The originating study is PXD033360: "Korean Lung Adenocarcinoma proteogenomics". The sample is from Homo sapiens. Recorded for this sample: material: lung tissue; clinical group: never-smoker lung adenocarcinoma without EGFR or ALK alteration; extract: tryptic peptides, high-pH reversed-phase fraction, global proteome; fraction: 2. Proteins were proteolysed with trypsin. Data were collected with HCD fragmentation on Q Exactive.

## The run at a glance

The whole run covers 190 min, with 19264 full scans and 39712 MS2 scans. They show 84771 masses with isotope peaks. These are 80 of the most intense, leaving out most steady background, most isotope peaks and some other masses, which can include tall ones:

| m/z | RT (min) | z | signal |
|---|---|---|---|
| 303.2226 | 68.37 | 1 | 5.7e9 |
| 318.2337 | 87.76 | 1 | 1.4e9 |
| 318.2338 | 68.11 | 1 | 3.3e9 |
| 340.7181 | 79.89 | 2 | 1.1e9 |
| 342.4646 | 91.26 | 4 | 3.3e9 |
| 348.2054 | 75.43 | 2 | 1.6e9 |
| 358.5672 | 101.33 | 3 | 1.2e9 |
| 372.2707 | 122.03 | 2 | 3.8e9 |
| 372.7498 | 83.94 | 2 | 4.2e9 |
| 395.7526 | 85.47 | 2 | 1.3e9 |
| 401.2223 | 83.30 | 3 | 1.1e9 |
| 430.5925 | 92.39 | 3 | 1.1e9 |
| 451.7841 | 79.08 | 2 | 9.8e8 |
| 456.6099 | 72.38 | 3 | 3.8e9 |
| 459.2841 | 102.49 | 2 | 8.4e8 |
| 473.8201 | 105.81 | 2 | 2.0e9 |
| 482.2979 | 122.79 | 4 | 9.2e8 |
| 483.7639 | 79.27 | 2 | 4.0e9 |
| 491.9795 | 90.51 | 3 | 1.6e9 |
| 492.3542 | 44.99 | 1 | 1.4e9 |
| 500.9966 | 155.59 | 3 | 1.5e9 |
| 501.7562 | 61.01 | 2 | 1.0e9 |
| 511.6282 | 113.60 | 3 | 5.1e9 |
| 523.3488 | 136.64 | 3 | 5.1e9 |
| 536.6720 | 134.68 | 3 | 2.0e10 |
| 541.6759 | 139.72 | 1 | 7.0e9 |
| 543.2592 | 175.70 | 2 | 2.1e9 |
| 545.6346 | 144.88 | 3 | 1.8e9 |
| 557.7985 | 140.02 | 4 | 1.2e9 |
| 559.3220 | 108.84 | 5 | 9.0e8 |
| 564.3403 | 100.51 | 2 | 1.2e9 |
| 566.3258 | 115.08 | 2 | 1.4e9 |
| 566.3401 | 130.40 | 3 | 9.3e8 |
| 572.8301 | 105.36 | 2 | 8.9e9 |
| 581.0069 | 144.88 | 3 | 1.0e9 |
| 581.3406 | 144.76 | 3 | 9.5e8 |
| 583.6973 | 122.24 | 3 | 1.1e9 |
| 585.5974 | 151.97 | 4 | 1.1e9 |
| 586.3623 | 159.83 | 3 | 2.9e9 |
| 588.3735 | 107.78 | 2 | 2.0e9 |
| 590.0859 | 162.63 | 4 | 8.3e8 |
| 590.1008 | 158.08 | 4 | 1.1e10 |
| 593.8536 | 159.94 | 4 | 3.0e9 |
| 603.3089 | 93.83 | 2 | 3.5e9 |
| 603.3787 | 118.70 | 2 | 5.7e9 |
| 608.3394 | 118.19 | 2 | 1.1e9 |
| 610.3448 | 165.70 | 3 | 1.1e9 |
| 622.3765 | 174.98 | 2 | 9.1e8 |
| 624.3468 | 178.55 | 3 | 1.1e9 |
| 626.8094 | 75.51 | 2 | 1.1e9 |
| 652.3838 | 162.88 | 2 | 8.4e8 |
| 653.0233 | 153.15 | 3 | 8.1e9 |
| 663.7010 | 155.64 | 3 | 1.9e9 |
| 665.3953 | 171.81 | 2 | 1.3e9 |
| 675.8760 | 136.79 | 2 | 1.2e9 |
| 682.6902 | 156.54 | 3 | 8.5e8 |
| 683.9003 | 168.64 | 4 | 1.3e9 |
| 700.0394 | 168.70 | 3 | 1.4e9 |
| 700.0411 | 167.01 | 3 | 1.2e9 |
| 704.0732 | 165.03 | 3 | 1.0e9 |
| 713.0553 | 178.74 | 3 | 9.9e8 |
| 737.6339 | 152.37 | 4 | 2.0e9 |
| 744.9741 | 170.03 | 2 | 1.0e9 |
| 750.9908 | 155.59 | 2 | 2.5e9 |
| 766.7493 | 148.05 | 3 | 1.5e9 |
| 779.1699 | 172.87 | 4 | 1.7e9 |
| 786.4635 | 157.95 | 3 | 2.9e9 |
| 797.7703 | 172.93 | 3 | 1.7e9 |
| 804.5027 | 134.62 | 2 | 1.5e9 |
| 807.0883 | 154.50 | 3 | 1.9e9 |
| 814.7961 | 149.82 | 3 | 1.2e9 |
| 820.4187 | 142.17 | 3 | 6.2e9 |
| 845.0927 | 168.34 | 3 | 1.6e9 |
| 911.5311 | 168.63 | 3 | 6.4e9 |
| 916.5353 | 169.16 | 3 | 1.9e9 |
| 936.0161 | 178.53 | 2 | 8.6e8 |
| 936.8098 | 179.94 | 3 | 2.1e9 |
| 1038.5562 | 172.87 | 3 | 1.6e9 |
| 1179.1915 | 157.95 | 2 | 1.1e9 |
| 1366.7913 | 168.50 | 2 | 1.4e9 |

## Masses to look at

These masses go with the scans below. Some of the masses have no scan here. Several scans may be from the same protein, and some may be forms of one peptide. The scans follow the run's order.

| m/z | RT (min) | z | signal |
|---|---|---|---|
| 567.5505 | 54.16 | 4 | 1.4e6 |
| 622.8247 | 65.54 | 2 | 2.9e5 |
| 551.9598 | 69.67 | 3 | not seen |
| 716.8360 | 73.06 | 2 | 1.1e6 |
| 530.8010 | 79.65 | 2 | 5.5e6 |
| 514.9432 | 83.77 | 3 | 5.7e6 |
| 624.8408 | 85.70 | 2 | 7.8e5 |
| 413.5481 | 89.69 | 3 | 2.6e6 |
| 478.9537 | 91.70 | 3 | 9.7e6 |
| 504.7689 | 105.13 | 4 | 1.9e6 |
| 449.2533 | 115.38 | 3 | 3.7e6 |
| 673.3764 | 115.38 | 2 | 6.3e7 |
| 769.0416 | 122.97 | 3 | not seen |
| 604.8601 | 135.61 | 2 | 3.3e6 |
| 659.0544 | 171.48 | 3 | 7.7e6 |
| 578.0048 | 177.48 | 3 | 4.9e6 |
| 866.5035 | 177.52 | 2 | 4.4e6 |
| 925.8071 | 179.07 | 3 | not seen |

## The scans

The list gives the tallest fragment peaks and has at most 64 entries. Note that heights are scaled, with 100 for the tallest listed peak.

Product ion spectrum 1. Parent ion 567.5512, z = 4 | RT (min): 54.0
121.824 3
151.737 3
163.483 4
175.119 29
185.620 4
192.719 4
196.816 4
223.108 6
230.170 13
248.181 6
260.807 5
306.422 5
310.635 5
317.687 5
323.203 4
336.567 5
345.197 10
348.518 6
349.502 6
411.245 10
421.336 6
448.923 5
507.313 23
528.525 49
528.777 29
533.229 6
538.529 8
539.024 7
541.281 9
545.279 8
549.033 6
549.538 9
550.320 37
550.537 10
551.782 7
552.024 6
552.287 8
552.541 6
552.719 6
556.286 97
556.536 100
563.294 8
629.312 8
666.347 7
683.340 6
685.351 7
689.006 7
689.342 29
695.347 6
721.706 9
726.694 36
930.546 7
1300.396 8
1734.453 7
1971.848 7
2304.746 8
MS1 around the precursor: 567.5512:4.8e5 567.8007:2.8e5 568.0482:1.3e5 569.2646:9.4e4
Leading candidate: none found

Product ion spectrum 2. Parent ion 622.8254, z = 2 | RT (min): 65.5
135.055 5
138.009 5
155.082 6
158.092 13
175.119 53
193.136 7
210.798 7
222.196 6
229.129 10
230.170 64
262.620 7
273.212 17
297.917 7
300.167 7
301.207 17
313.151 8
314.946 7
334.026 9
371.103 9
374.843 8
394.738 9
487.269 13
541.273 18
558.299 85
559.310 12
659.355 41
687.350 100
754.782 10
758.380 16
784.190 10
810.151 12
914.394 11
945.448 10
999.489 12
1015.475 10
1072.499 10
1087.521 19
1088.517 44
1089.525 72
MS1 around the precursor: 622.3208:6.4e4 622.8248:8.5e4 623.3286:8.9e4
Leading candidate: (tmt)-AGEAEPSGAAR
How sure: 90%
Protein: Vascular endothelial growth factor A, long form (VEGFA, P15692)
Marked peaks: 158.092 = y1-NH3, 175.119 = y1, 229.129 = y2-NH3, 230.170 = cleaved tag, 273.212 = a1, 300.167 = y3-NH3, 301.207 = b1, 313.151 = internal-PSGA, 487.269 = b3, 541.273 = y6-NH3, 558.299 = b4, 659.355 = a5, 687.350 = b5, 758.380 = y8, 999.489 = b9

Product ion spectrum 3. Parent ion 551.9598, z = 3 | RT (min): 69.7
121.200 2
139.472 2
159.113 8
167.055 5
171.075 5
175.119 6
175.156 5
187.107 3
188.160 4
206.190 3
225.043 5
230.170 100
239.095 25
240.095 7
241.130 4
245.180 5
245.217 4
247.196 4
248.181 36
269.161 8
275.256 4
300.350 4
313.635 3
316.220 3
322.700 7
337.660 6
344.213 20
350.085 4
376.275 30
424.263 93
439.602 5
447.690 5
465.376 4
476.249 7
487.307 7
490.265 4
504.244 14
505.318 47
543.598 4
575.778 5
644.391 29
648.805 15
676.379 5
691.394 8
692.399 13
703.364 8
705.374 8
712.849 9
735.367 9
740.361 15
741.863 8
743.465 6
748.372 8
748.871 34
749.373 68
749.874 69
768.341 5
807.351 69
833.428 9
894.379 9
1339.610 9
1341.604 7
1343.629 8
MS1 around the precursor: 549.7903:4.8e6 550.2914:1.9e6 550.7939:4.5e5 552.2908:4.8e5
Leading candidate: (tmt)-NC(cam)TSDSVREK(tmt)
How sure: 90%
Protein: Focal adhesion kinase 1 (PTK2, Q05397)
Marked peaks: 230.170 = cleaved tag, 316.220 = a1, 322.700 = y3-NH3(2+), 344.213 = b1, 376.275 = y1, 424.263 = y5(2+), 476.249 = a2, 487.307 = y2-H2O, 504.244 = b2, 505.318 = y2, 644.391 = y3-NH3, 743.465 = y4-NH3, 807.351 = b5, 894.379 = b6

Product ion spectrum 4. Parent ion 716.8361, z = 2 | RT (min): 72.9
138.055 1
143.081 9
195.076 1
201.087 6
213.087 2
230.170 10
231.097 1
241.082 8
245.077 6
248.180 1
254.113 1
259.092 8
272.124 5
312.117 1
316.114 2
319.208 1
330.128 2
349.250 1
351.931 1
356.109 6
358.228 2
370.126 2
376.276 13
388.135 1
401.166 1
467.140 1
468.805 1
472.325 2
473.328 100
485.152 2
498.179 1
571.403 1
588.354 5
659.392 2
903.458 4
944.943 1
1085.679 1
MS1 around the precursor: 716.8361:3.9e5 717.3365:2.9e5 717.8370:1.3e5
Leading candidate: AAEEEDEADPK(tmt)
How sure: 99%
Protein: Parathymosin (PTMS, P20962)
Marked peaks: 143.081 = b2, 201.087 = internal-AE, 213.087 = internal-DP, 230.170 = cleaved tag, 231.097 = internal-EE-CO, 241.082 = internal-EE-H2O, 245.077 = internal-ED, 254.113 = b3-H2O, 259.092 = internal-EE, 272.124 = b3, 312.117 = internal-AEE-H2O, 316.114 = internal-DEA, 330.128 = internal-AEE, 370.126 = internal-EEE-H2O, 376.276 = y1, 388.135 = internal-EEE, 401.166 = b4, 473.328 = y2, 588.354 = y3, 659.392 = y4, 903.458 = y6

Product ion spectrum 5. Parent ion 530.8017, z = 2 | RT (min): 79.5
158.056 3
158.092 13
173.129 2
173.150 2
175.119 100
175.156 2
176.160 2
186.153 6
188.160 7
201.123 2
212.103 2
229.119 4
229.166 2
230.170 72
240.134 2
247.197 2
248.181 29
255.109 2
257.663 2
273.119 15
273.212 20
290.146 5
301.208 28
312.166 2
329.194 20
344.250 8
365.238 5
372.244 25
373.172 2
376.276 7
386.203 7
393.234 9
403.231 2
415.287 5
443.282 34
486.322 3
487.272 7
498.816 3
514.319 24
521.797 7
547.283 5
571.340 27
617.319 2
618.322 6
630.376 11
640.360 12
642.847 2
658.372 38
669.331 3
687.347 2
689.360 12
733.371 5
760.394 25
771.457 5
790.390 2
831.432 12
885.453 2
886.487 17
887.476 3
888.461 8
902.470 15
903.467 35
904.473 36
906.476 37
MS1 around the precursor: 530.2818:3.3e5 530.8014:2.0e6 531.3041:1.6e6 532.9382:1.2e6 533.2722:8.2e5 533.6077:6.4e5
Leading candidate: (tmt)-AAAAGSLDR
How sure: 99%
Protein: Inner nuclear membrane protein Man1 (LEMD3, Q9Y2U8)
Marked peaks: 158.092 = y1-NH3, 173.129 = internal-SL-CO, 175.119 = y1, 201.123 = internal-SL, 229.119 = internal-LD, 230.170 = cleaved tag, 273.119 = y2-NH3, 273.212 = a1, 290.146 = y2, 301.208 = b1, 344.250 = a2, 372.244 = b2, 373.172 = internal-GSLD, 386.203 = y3-NH3, 403.231 = y3, 415.287 = a3, 443.282 = b3, 486.322 = a4, 514.319 = b4, 521.797 = parent-H2O(2+), 547.283 = y5, 571.340 = b5, 618.322 = y6, 630.376 = a6, 640.360 = b6-H2O, 658.372 = b6, 689.360 = y7, 760.394 = y8, 771.457 = b7, 886.487 = b8

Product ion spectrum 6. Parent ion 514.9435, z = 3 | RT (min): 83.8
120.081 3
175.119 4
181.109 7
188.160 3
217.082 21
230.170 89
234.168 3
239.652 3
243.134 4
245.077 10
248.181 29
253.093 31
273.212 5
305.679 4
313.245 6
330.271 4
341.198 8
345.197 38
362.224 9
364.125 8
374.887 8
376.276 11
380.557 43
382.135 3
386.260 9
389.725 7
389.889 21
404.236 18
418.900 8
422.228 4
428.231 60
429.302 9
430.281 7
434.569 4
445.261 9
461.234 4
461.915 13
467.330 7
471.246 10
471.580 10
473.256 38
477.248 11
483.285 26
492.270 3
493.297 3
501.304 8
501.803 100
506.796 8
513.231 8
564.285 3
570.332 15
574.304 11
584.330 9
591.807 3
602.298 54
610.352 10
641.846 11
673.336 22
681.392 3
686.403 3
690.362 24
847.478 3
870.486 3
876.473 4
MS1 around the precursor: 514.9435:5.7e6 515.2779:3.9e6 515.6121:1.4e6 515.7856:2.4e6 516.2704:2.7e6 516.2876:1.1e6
Leading candidate: (tmt)-DQEAK(tmt)HDEL
How sure: 95%
Protein: Peptidyl-prolyl cis-trans isomerase FKBP9 (FKBP9, O95302)
Marked peaks: 230.170 = cleaved tag, 243.134 = y2-H2O, 345.197 = b1, 364.125 = internal-HDE-H2O, 382.135 = internal-HDE, 445.261 = a2, 473.256 = b2, 506.796 = b5-H2O(2+), 513.231 = y4, 574.304 = a3, 584.330 = b6(2+), 602.298 = b3, 610.352 = internal-K(tmt)HD, 641.846 = b7(2+), 673.336 = b4, 681.392 = internal-AK(tmt)HD, 686.403 = internal-QEAK(tmt), 870.486 = y5

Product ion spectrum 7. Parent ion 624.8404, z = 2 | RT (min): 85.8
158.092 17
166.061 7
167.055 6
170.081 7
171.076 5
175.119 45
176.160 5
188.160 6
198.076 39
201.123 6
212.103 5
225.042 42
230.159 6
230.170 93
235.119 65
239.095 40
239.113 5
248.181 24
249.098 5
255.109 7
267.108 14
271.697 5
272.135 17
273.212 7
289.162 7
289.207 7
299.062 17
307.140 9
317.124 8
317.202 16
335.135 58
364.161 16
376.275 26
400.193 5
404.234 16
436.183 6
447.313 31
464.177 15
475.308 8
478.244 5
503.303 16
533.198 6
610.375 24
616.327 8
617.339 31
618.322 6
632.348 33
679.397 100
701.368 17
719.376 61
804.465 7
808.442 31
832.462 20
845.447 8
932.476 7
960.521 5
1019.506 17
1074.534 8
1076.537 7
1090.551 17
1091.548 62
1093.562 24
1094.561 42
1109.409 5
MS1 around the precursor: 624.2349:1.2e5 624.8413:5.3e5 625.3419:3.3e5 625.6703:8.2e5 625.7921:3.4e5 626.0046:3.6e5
Leading candidate: (tmt)-SSVESLQNR
How sure: 99%
Protein: TNF receptor-associated factor 3 (TRAF3, Q13114)
Marked peaks: 158.092 = y1-NH3, 175.119 = y1, 230.170 = cleaved tag, 272.135 = y2-NH3, 289.162 = y2, 289.207 = a1, 317.202 = b1, 400.193 = y3-NH3, 404.234 = b2, 475.308 = a3, 503.303 = b3, 616.327 = parent-NH3(2+), 617.339 = y5, 632.348 = b4, 701.368 = b5-H2O, 719.376 = b5, 804.465 = a6, 832.462 = b6, 845.447 = y7, 932.476 = y8, 960.521 = b7

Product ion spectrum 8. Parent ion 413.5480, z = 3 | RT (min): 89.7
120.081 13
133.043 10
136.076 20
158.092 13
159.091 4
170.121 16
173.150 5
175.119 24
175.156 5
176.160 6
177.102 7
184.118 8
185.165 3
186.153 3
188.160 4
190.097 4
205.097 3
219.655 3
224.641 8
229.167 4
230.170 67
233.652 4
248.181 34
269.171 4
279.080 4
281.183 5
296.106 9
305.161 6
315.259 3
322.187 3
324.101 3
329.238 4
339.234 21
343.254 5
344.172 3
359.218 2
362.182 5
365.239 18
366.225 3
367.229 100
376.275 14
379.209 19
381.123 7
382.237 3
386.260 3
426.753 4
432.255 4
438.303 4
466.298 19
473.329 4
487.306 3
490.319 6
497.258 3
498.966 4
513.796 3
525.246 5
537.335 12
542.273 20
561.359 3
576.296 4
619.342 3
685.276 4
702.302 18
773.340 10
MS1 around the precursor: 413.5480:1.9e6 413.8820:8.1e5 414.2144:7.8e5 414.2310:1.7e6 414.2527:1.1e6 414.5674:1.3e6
Leading candidate: (tmt)-HVAC(cam)YGFR
How sure: 99%
Protein: Focal adhesion kinase 1 (PTK2, Q05397)
Marked peaks: 120.081 = immonium F, 133.043 = immonium C(cam), 136.076 = immonium Y, 158.092 = y1-NH3, 175.119 = y1, 177.102 = internal-GF-CO, 184.118 = b1(2+), 205.097 = internal-GF, 230.170 = cleaved tag, 233.652 = b2(2+), 269.171 = b3(2+), 296.106 = internal-C(cam)Y-CO, 305.161 = y2-NH3, 322.187 = y2, 324.101 = internal-C(cam)Y, 339.234 = a1, 362.182 = y3-NH3, 367.229 = b1, 379.209 = y3, 381.123 = internal-C(cam)YG, 438.303 = a2, 466.298 = b2, 525.246 = y4-NH3, 537.335 = b3, 542.273 = y4, 685.276 = y5-NH3, 702.302 = y5, 773.340 = y6

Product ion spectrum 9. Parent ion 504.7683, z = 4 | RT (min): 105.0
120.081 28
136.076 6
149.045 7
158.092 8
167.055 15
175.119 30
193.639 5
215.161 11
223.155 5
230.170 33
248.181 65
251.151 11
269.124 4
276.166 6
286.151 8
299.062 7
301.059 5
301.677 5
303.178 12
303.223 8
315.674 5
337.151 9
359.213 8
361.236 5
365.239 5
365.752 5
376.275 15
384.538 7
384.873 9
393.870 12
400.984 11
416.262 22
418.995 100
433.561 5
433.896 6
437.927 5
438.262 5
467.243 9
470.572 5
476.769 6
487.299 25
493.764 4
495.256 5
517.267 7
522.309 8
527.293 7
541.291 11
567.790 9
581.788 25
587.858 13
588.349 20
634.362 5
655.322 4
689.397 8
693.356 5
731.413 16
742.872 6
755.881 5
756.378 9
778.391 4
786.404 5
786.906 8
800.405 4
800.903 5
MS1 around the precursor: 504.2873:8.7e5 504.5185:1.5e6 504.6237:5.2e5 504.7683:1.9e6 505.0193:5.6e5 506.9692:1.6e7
Leading candidate: (tmt)-RDEYRTEFTTALQR via the M+1 peak
How sure: 99%
Protein: Hepatocyte growth factor receptor (MET, P08581)
Marked peaks: 120.081 = immonium F, 136.076 = immonium Y, 158.092 = y1-NH3, 175.119 = y1, 193.639 = b1(2+), 230.170 = cleaved tag, 251.151 = b2(2+), 286.151 = y2-NH3, 303.178 = y2, 315.674 = b3(2+), 393.870 = b7(3+), 416.262 = y3, 487.299 = y4, 517.267 = b6-NH3(2+), 581.788 = b7-NH3(2+), 588.349 = y5, 655.322 = b8-NH3(2+), 689.397 = y6, 693.356 = y11(2+), 755.881 = b10-H2O(2+), 756.378 = b10-H2O(2+) 13C, 800.405 = b11(2+), 800.903 = b11(2+) 13C

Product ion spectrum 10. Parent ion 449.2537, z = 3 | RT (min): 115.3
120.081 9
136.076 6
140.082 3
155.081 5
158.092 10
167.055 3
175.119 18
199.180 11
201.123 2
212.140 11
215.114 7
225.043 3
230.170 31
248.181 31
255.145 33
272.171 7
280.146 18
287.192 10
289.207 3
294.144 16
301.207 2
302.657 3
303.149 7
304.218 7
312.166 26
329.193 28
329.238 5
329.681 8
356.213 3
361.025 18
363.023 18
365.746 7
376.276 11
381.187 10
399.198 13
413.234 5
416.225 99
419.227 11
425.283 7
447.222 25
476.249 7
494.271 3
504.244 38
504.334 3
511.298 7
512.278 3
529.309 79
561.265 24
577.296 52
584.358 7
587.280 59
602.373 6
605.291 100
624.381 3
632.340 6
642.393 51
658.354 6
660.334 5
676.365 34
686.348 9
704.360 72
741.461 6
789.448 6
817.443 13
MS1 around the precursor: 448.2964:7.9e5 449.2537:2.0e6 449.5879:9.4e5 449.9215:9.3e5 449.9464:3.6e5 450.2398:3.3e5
Leading candidate: (tmt)-GC(cam)GTVLLSGPR
How sure: 99%
Protein: Large ribosomal subunit protein eL18 (RPL18, Q07020)
Marked peaks: 155.081 = internal-GP, 158.092 = y1-NH3, 175.119 = y1, 201.123 = internal-TV, 230.170 = cleaved tag, 255.145 = y2-NH3, 272.171 = y2, 287.192 = b1, 312.166 = y3-NH3, 329.193 = y3, 399.198 = y4-NH3, 416.225 = y4, 419.227 = a2, 447.222 = b2, 476.249 = a3, 504.244 = b3, 511.298 = y5-H2O, 512.278 = y5-NH3, 529.309 = y5, 577.296 = a4, 587.280 = b4-H2O, 605.291 = b4, 624.381 = y6-H2O, 642.393 = y6, 676.365 = a5, 686.348 = b5-H2O, 704.360 = b5, 741.461 = y7, 789.448 = a6, 817.443 = b6

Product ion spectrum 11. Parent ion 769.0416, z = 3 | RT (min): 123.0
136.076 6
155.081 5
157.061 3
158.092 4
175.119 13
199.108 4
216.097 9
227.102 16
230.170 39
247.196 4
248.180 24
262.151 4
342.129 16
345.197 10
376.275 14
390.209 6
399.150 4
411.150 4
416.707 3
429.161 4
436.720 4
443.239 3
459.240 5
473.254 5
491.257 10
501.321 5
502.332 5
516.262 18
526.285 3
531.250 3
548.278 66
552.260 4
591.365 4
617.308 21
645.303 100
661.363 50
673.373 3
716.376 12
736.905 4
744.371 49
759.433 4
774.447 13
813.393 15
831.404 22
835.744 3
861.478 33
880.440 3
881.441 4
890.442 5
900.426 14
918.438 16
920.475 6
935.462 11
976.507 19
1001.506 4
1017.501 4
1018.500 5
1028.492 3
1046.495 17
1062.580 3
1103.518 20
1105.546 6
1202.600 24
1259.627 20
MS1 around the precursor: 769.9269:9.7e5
Leading candidate: (tmt)-DGGGEVSSQGPEDSLLGTQSR
How sure: 99%
Protein: GEM-interacting protein (GMIP, Q9P107)
Marked peaks: 155.081 = internal-GP, 158.092 = y1-NH3, 175.119 = y1, 199.108 = internal-PE-CO, 216.097 = internal-SQ, 227.102 = internal-PE, 230.170 = cleaved tag, 262.151 = y2, 342.129 = internal-PED, 345.197 = b1, 390.209 = y3, 399.150 = internal-GPED, 429.161 = internal-PEDS, 459.240 = b3, 491.257 = y4, 516.262 = b4, 531.250 = y5-NH3, 548.278 = y5, 617.308 = a5, 645.303 = b5, 661.363 = y6, 716.376 = a6, 744.371 = b6, 774.447 = y7, 813.393 = b7-H2O, 831.404 = b7, 861.478 = y8, 890.442 = a8, 900.426 = b8-H2O, 918.438 = b8, 976.507 = y9, 1018.500 = a9, 1028.492 = b9-H2O, 1046.495 = b9, 1103.518 = b10, 1105.546 = y10, 1202.600 = y11, 1259.627 = y12

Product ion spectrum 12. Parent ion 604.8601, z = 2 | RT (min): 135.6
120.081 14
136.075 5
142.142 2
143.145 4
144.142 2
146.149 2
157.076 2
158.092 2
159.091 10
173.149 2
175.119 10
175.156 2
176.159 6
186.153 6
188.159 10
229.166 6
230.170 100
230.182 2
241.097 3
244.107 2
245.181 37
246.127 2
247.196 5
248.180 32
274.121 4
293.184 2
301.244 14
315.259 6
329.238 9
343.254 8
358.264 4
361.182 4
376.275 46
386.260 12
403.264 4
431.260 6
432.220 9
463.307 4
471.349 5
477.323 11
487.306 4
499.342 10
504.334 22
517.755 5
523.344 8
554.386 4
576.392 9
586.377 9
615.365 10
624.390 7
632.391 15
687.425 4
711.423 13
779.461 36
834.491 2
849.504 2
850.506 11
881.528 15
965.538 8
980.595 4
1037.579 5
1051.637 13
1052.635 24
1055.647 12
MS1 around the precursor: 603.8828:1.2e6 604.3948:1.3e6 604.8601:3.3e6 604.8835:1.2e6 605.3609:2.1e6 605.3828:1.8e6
Leading candidate: no reliable match
Part of the spectrum fits: (tmt)-VGLSTFK(tmt), charge 2, m/z 605.38; its peaks: 376.275 = y1, 386.260 = b2, 499.342 = b3, 523.344 = y2, 586.377 = b4, 624.390 = y3, 687.425 = b5, 711.423 = y4, 834.491 = b6, 881.528 = y6

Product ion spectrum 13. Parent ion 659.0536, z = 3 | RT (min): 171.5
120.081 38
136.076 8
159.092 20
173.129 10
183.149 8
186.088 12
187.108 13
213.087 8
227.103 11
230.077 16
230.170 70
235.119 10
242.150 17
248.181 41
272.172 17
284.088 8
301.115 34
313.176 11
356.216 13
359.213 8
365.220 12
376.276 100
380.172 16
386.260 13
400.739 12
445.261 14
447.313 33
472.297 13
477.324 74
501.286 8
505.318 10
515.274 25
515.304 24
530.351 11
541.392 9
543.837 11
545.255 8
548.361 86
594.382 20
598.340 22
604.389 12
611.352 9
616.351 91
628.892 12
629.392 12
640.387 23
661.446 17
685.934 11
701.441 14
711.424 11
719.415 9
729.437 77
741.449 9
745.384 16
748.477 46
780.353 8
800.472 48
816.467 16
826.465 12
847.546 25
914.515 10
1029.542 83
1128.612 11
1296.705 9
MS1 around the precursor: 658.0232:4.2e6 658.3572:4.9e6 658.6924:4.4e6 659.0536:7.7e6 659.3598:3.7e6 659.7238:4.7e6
Leading candidate: (tmt)-GVETIANDVVSLATK(tmt)
How sure: 99%
Protein: Dihydrolipoyllysine-residue acetyltransferase component of pyruvate dehydrogenase complex, mitochondrial (DLAT, P10515)
Marked peaks: 186.088 = internal-AN, 187.108 = internal-VS, 230.077 = internal-ND, 230.170 = cleaved tag, 301.115 = internal-AND, 376.276 = y1, 386.260 = b2, 477.324 = y2, 515.304 = b3, 530.351 = y3-H2O, 548.361 = y3, 598.340 = b4-H2O, 616.351 = b4, 661.446 = y4, 701.441 = a5, 711.424 = b5-H2O, 729.437 = b5, 748.477 = y5, 800.472 = b6, 847.546 = y6, 914.515 = b7, 1029.542 = b8, 1128.612 = b9, 1296.705 = b11-H2O
Probably mixed in: (tmt)-ELPAWVSFPDVEK(tmt), charge 3, m/z 659.04; its peaks: 472.297 = b2, 505.318 = y2, 604.389 = y3, 640.387 = b4, 719.415 = y4, 816.467 = y5, 826.465 = b5

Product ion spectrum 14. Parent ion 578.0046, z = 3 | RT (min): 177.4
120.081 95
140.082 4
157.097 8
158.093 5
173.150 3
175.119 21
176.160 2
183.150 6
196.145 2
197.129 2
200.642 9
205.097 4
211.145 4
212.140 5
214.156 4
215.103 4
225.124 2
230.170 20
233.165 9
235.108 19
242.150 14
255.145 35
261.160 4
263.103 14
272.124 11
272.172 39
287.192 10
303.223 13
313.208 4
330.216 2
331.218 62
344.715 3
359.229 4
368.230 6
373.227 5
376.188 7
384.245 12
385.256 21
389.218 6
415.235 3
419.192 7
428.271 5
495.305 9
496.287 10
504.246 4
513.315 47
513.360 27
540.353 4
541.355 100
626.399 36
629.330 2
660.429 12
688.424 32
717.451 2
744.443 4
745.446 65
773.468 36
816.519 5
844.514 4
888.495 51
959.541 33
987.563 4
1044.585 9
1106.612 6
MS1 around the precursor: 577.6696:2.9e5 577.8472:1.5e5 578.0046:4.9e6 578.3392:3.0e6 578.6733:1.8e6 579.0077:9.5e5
Leading candidate: (tmt)-TPLFGVDFLQLPR
How sure: 99%
Protein: GEM-interacting protein (GMIP, Q9P107)
Marked peaks: 120.081 = immonium F, 157.097 = internal-GV, 158.093 = y1-NH3, 175.119 = y1, 183.150 = internal-PL-CO, 205.097 = internal-FG, 211.145 = internal-PL, 214.156 = internal-LQ-CO, 215.103 = internal-VD, 230.170 = cleaved tag, 233.165 = internal-LF-CO, 235.108 = internal-DF-CO, 242.150 = internal-LQ, 255.145 = y2-NH3, 261.160 = internal-LF, 263.103 = internal-DF, 272.124 = internal-GVD, 272.172 = y2, 303.223 = a1, 331.218 = b1, 368.230 = y3-NH3, 376.188 = internal-DFL, 385.256 = y3, 389.218 = internal-FLQ, 415.235 = internal-PLFG, 419.192 = internal-FGVD, 428.271 = b2, 495.305 = y4-H2O, 496.287 = y4-NH3, 504.246 = internal-DFLQ, 513.315 = y4, 513.360 = a3, 541.355 = b3, 626.399 = y5, 629.330 = internal-PLFGVD, 660.429 = a4, 688.424 = b4, 717.451 = a5, 745.446 = b5, 773.468 = y6, 816.519 = a6, 844.514 = b6, 888.495 = y7, 959.541 = b7, 987.563 = y8, 1044.585 = y9, 1106.612 = b8

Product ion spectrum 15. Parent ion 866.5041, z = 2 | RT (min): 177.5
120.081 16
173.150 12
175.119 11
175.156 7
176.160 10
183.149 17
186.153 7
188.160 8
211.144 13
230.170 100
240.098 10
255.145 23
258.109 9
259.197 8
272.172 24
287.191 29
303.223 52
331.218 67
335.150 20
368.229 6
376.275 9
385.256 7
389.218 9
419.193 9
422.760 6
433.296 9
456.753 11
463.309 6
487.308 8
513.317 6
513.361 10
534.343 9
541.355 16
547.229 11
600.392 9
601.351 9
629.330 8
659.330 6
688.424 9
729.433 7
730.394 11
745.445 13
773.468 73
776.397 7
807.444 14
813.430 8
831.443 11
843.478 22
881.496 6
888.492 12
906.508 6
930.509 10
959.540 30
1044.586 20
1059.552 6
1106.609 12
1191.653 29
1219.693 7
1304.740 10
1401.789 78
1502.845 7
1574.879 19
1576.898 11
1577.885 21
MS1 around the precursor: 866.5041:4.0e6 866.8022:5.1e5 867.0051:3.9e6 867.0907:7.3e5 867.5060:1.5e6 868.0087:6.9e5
Same neutral mass as scan 14, at another charge and at about the same time. Shared peaks include scan 14's b8, y1, y2, y3, y4, y6, y7 and y9.
Leading candidate: (tmt)-TPLFGVDFLQLPR
How sure: 99%
Protein: GEM-interacting protein (GMIP, Q9P107)
Marked peaks: 120.081 = immonium F, 175.119 = y1, 183.149 = internal-PL-CO, 211.144 = internal-PL, 230.170 = cleaved tag, 255.145 = y2-NH3, 272.172 = y2, 303.223 = a1, 331.218 = b1, 368.229 = y3-NH3, 385.256 = y3, 389.218 = internal-FLQ, 419.193 = internal-FGVD, 513.317 = y4, 513.361 = a3, 541.355 = b3, 629.330 = internal-PLFGVD, 688.424 = b4, 745.445 = b5, 773.468 = y6, 888.492 = y7, 959.540 = b7, 1044.586 = y9, 1106.609 = b8, 1191.653 = y10, 1219.693 = b9, 1304.740 = y11, 1401.789 = y12
Probably mixed in: (tmt)-NSAVETVEQELLFVGSETGK(tmt), charge 3, m/z 865.80; its peaks: 376.275 = y1, 433.296 = y2, 534.343 = y3, 601.351 = b4, 730.394 = b5, 807.444 = y6, 831.443 = b6, 906.508 = y7, 930.509 = b7, 1059.552 = b8

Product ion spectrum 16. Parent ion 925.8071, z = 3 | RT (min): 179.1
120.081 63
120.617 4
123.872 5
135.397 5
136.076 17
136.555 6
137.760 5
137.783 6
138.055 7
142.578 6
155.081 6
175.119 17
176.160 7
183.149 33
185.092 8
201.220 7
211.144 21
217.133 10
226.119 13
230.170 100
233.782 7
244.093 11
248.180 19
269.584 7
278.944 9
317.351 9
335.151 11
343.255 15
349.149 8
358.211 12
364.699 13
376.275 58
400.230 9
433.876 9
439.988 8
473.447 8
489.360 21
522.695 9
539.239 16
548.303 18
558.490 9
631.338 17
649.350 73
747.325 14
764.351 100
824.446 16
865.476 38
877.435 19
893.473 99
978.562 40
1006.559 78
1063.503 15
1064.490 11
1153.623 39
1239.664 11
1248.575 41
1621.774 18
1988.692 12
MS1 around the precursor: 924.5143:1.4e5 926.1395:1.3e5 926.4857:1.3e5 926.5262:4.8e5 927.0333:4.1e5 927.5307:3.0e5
Leading candidate: (tmt)-FGNTPFLFPLYGQGEIPQGFC(cam)R via the M+1 peak
How sure: 99%
Protein: Rab proteins geranylgeranyltransferase component A 2 (CHML, P26374)
Marked peaks: 120.081 = immonium F, 136.076 = immonium Y, 175.119 = y1, 183.149 = internal-PL-CO, 211.144 = internal-PL, 226.119 = internal-PQ, 230.170 = cleaved tag, 335.151 = y2, 349.149 = internal-YGQ, 358.211 = internal-PFL, 539.239 = y4, 548.303 = b3, 631.338 = b4-H2O, 649.350 = b4, 747.325 = y6-NH3, 764.351 = y6, 865.476 = a6, 877.435 = y7, 893.473 = b6, 978.562 = a7, 1006.559 = b7, 1063.503 = y9, 1153.623 = b8, 1248.575 = y11, 1621.774 = y14

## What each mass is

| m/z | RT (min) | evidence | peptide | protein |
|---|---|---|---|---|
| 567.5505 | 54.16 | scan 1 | unknown | - |
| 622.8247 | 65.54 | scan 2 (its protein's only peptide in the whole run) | (tmt)-AGEAEPSGAAR | VEGFA (rests on one peptide) |
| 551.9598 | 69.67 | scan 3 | (tmt)-NC(cam)TSDSVREK(tmt) | PTK2 |
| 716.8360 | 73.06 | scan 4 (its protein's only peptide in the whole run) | AAEEEDEADPK(tmt) | PTMS (rests on one peptide) |
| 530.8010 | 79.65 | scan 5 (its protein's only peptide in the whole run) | (tmt)-AAAAGSLDR | LEMD3 (rests on one peptide) |
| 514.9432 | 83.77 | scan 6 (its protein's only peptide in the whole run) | (tmt)-DQEAK(tmt)HDEL | FKBP9 (rests on one peptide) |
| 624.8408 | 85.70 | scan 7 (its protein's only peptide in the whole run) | (tmt)-SSVESLQNR | TRAF3 (rests on one peptide) |
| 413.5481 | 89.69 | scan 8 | (tmt)-HVAC(cam)YGFR | PTK2 |
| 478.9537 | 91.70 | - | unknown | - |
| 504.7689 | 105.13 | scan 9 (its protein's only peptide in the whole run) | (tmt)-RDEYRTEFTTALQR via the M+1 peak | MET (rests on one peptide) |
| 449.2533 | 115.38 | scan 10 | (tmt)-GC(cam)GTVLLSGPR | RPL18 |
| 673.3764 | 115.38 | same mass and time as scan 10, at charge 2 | (tmt)-GC(cam)GTVLLSGPR | RPL18 |
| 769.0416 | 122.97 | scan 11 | (tmt)-DGGGEVSSQGPEDSLLGTQSR | GMIP |
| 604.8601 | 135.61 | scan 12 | unknown | - |
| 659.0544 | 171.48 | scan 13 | (tmt)-GVETIANDVVSLATK(tmt) | DLAT |
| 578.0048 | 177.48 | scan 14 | (tmt)-TPLFGVDFLQLPR | GMIP |
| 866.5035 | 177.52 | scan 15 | (tmt)-TPLFGVDFLQLPR | GMIP |
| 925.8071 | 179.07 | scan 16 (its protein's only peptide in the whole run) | (tmt)-FGNTPFLFPLYGQGEIPQGFC(cam)R via the M+1 peak | CHML (rests on one peptide) |

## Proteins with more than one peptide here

- Scans 3 and 8: 2 peptides of Focal adhesion kinase 1 (PTK2, Q05397). These scans cover residues 79-86 and 458-467 of its 1052 residues.
- Scans 11, 14 and 15: 2 peptides of GEM-interacting protein (GMIP, Q9P107). These scans cover residues 546-558 and 842-862 of its 970 residues.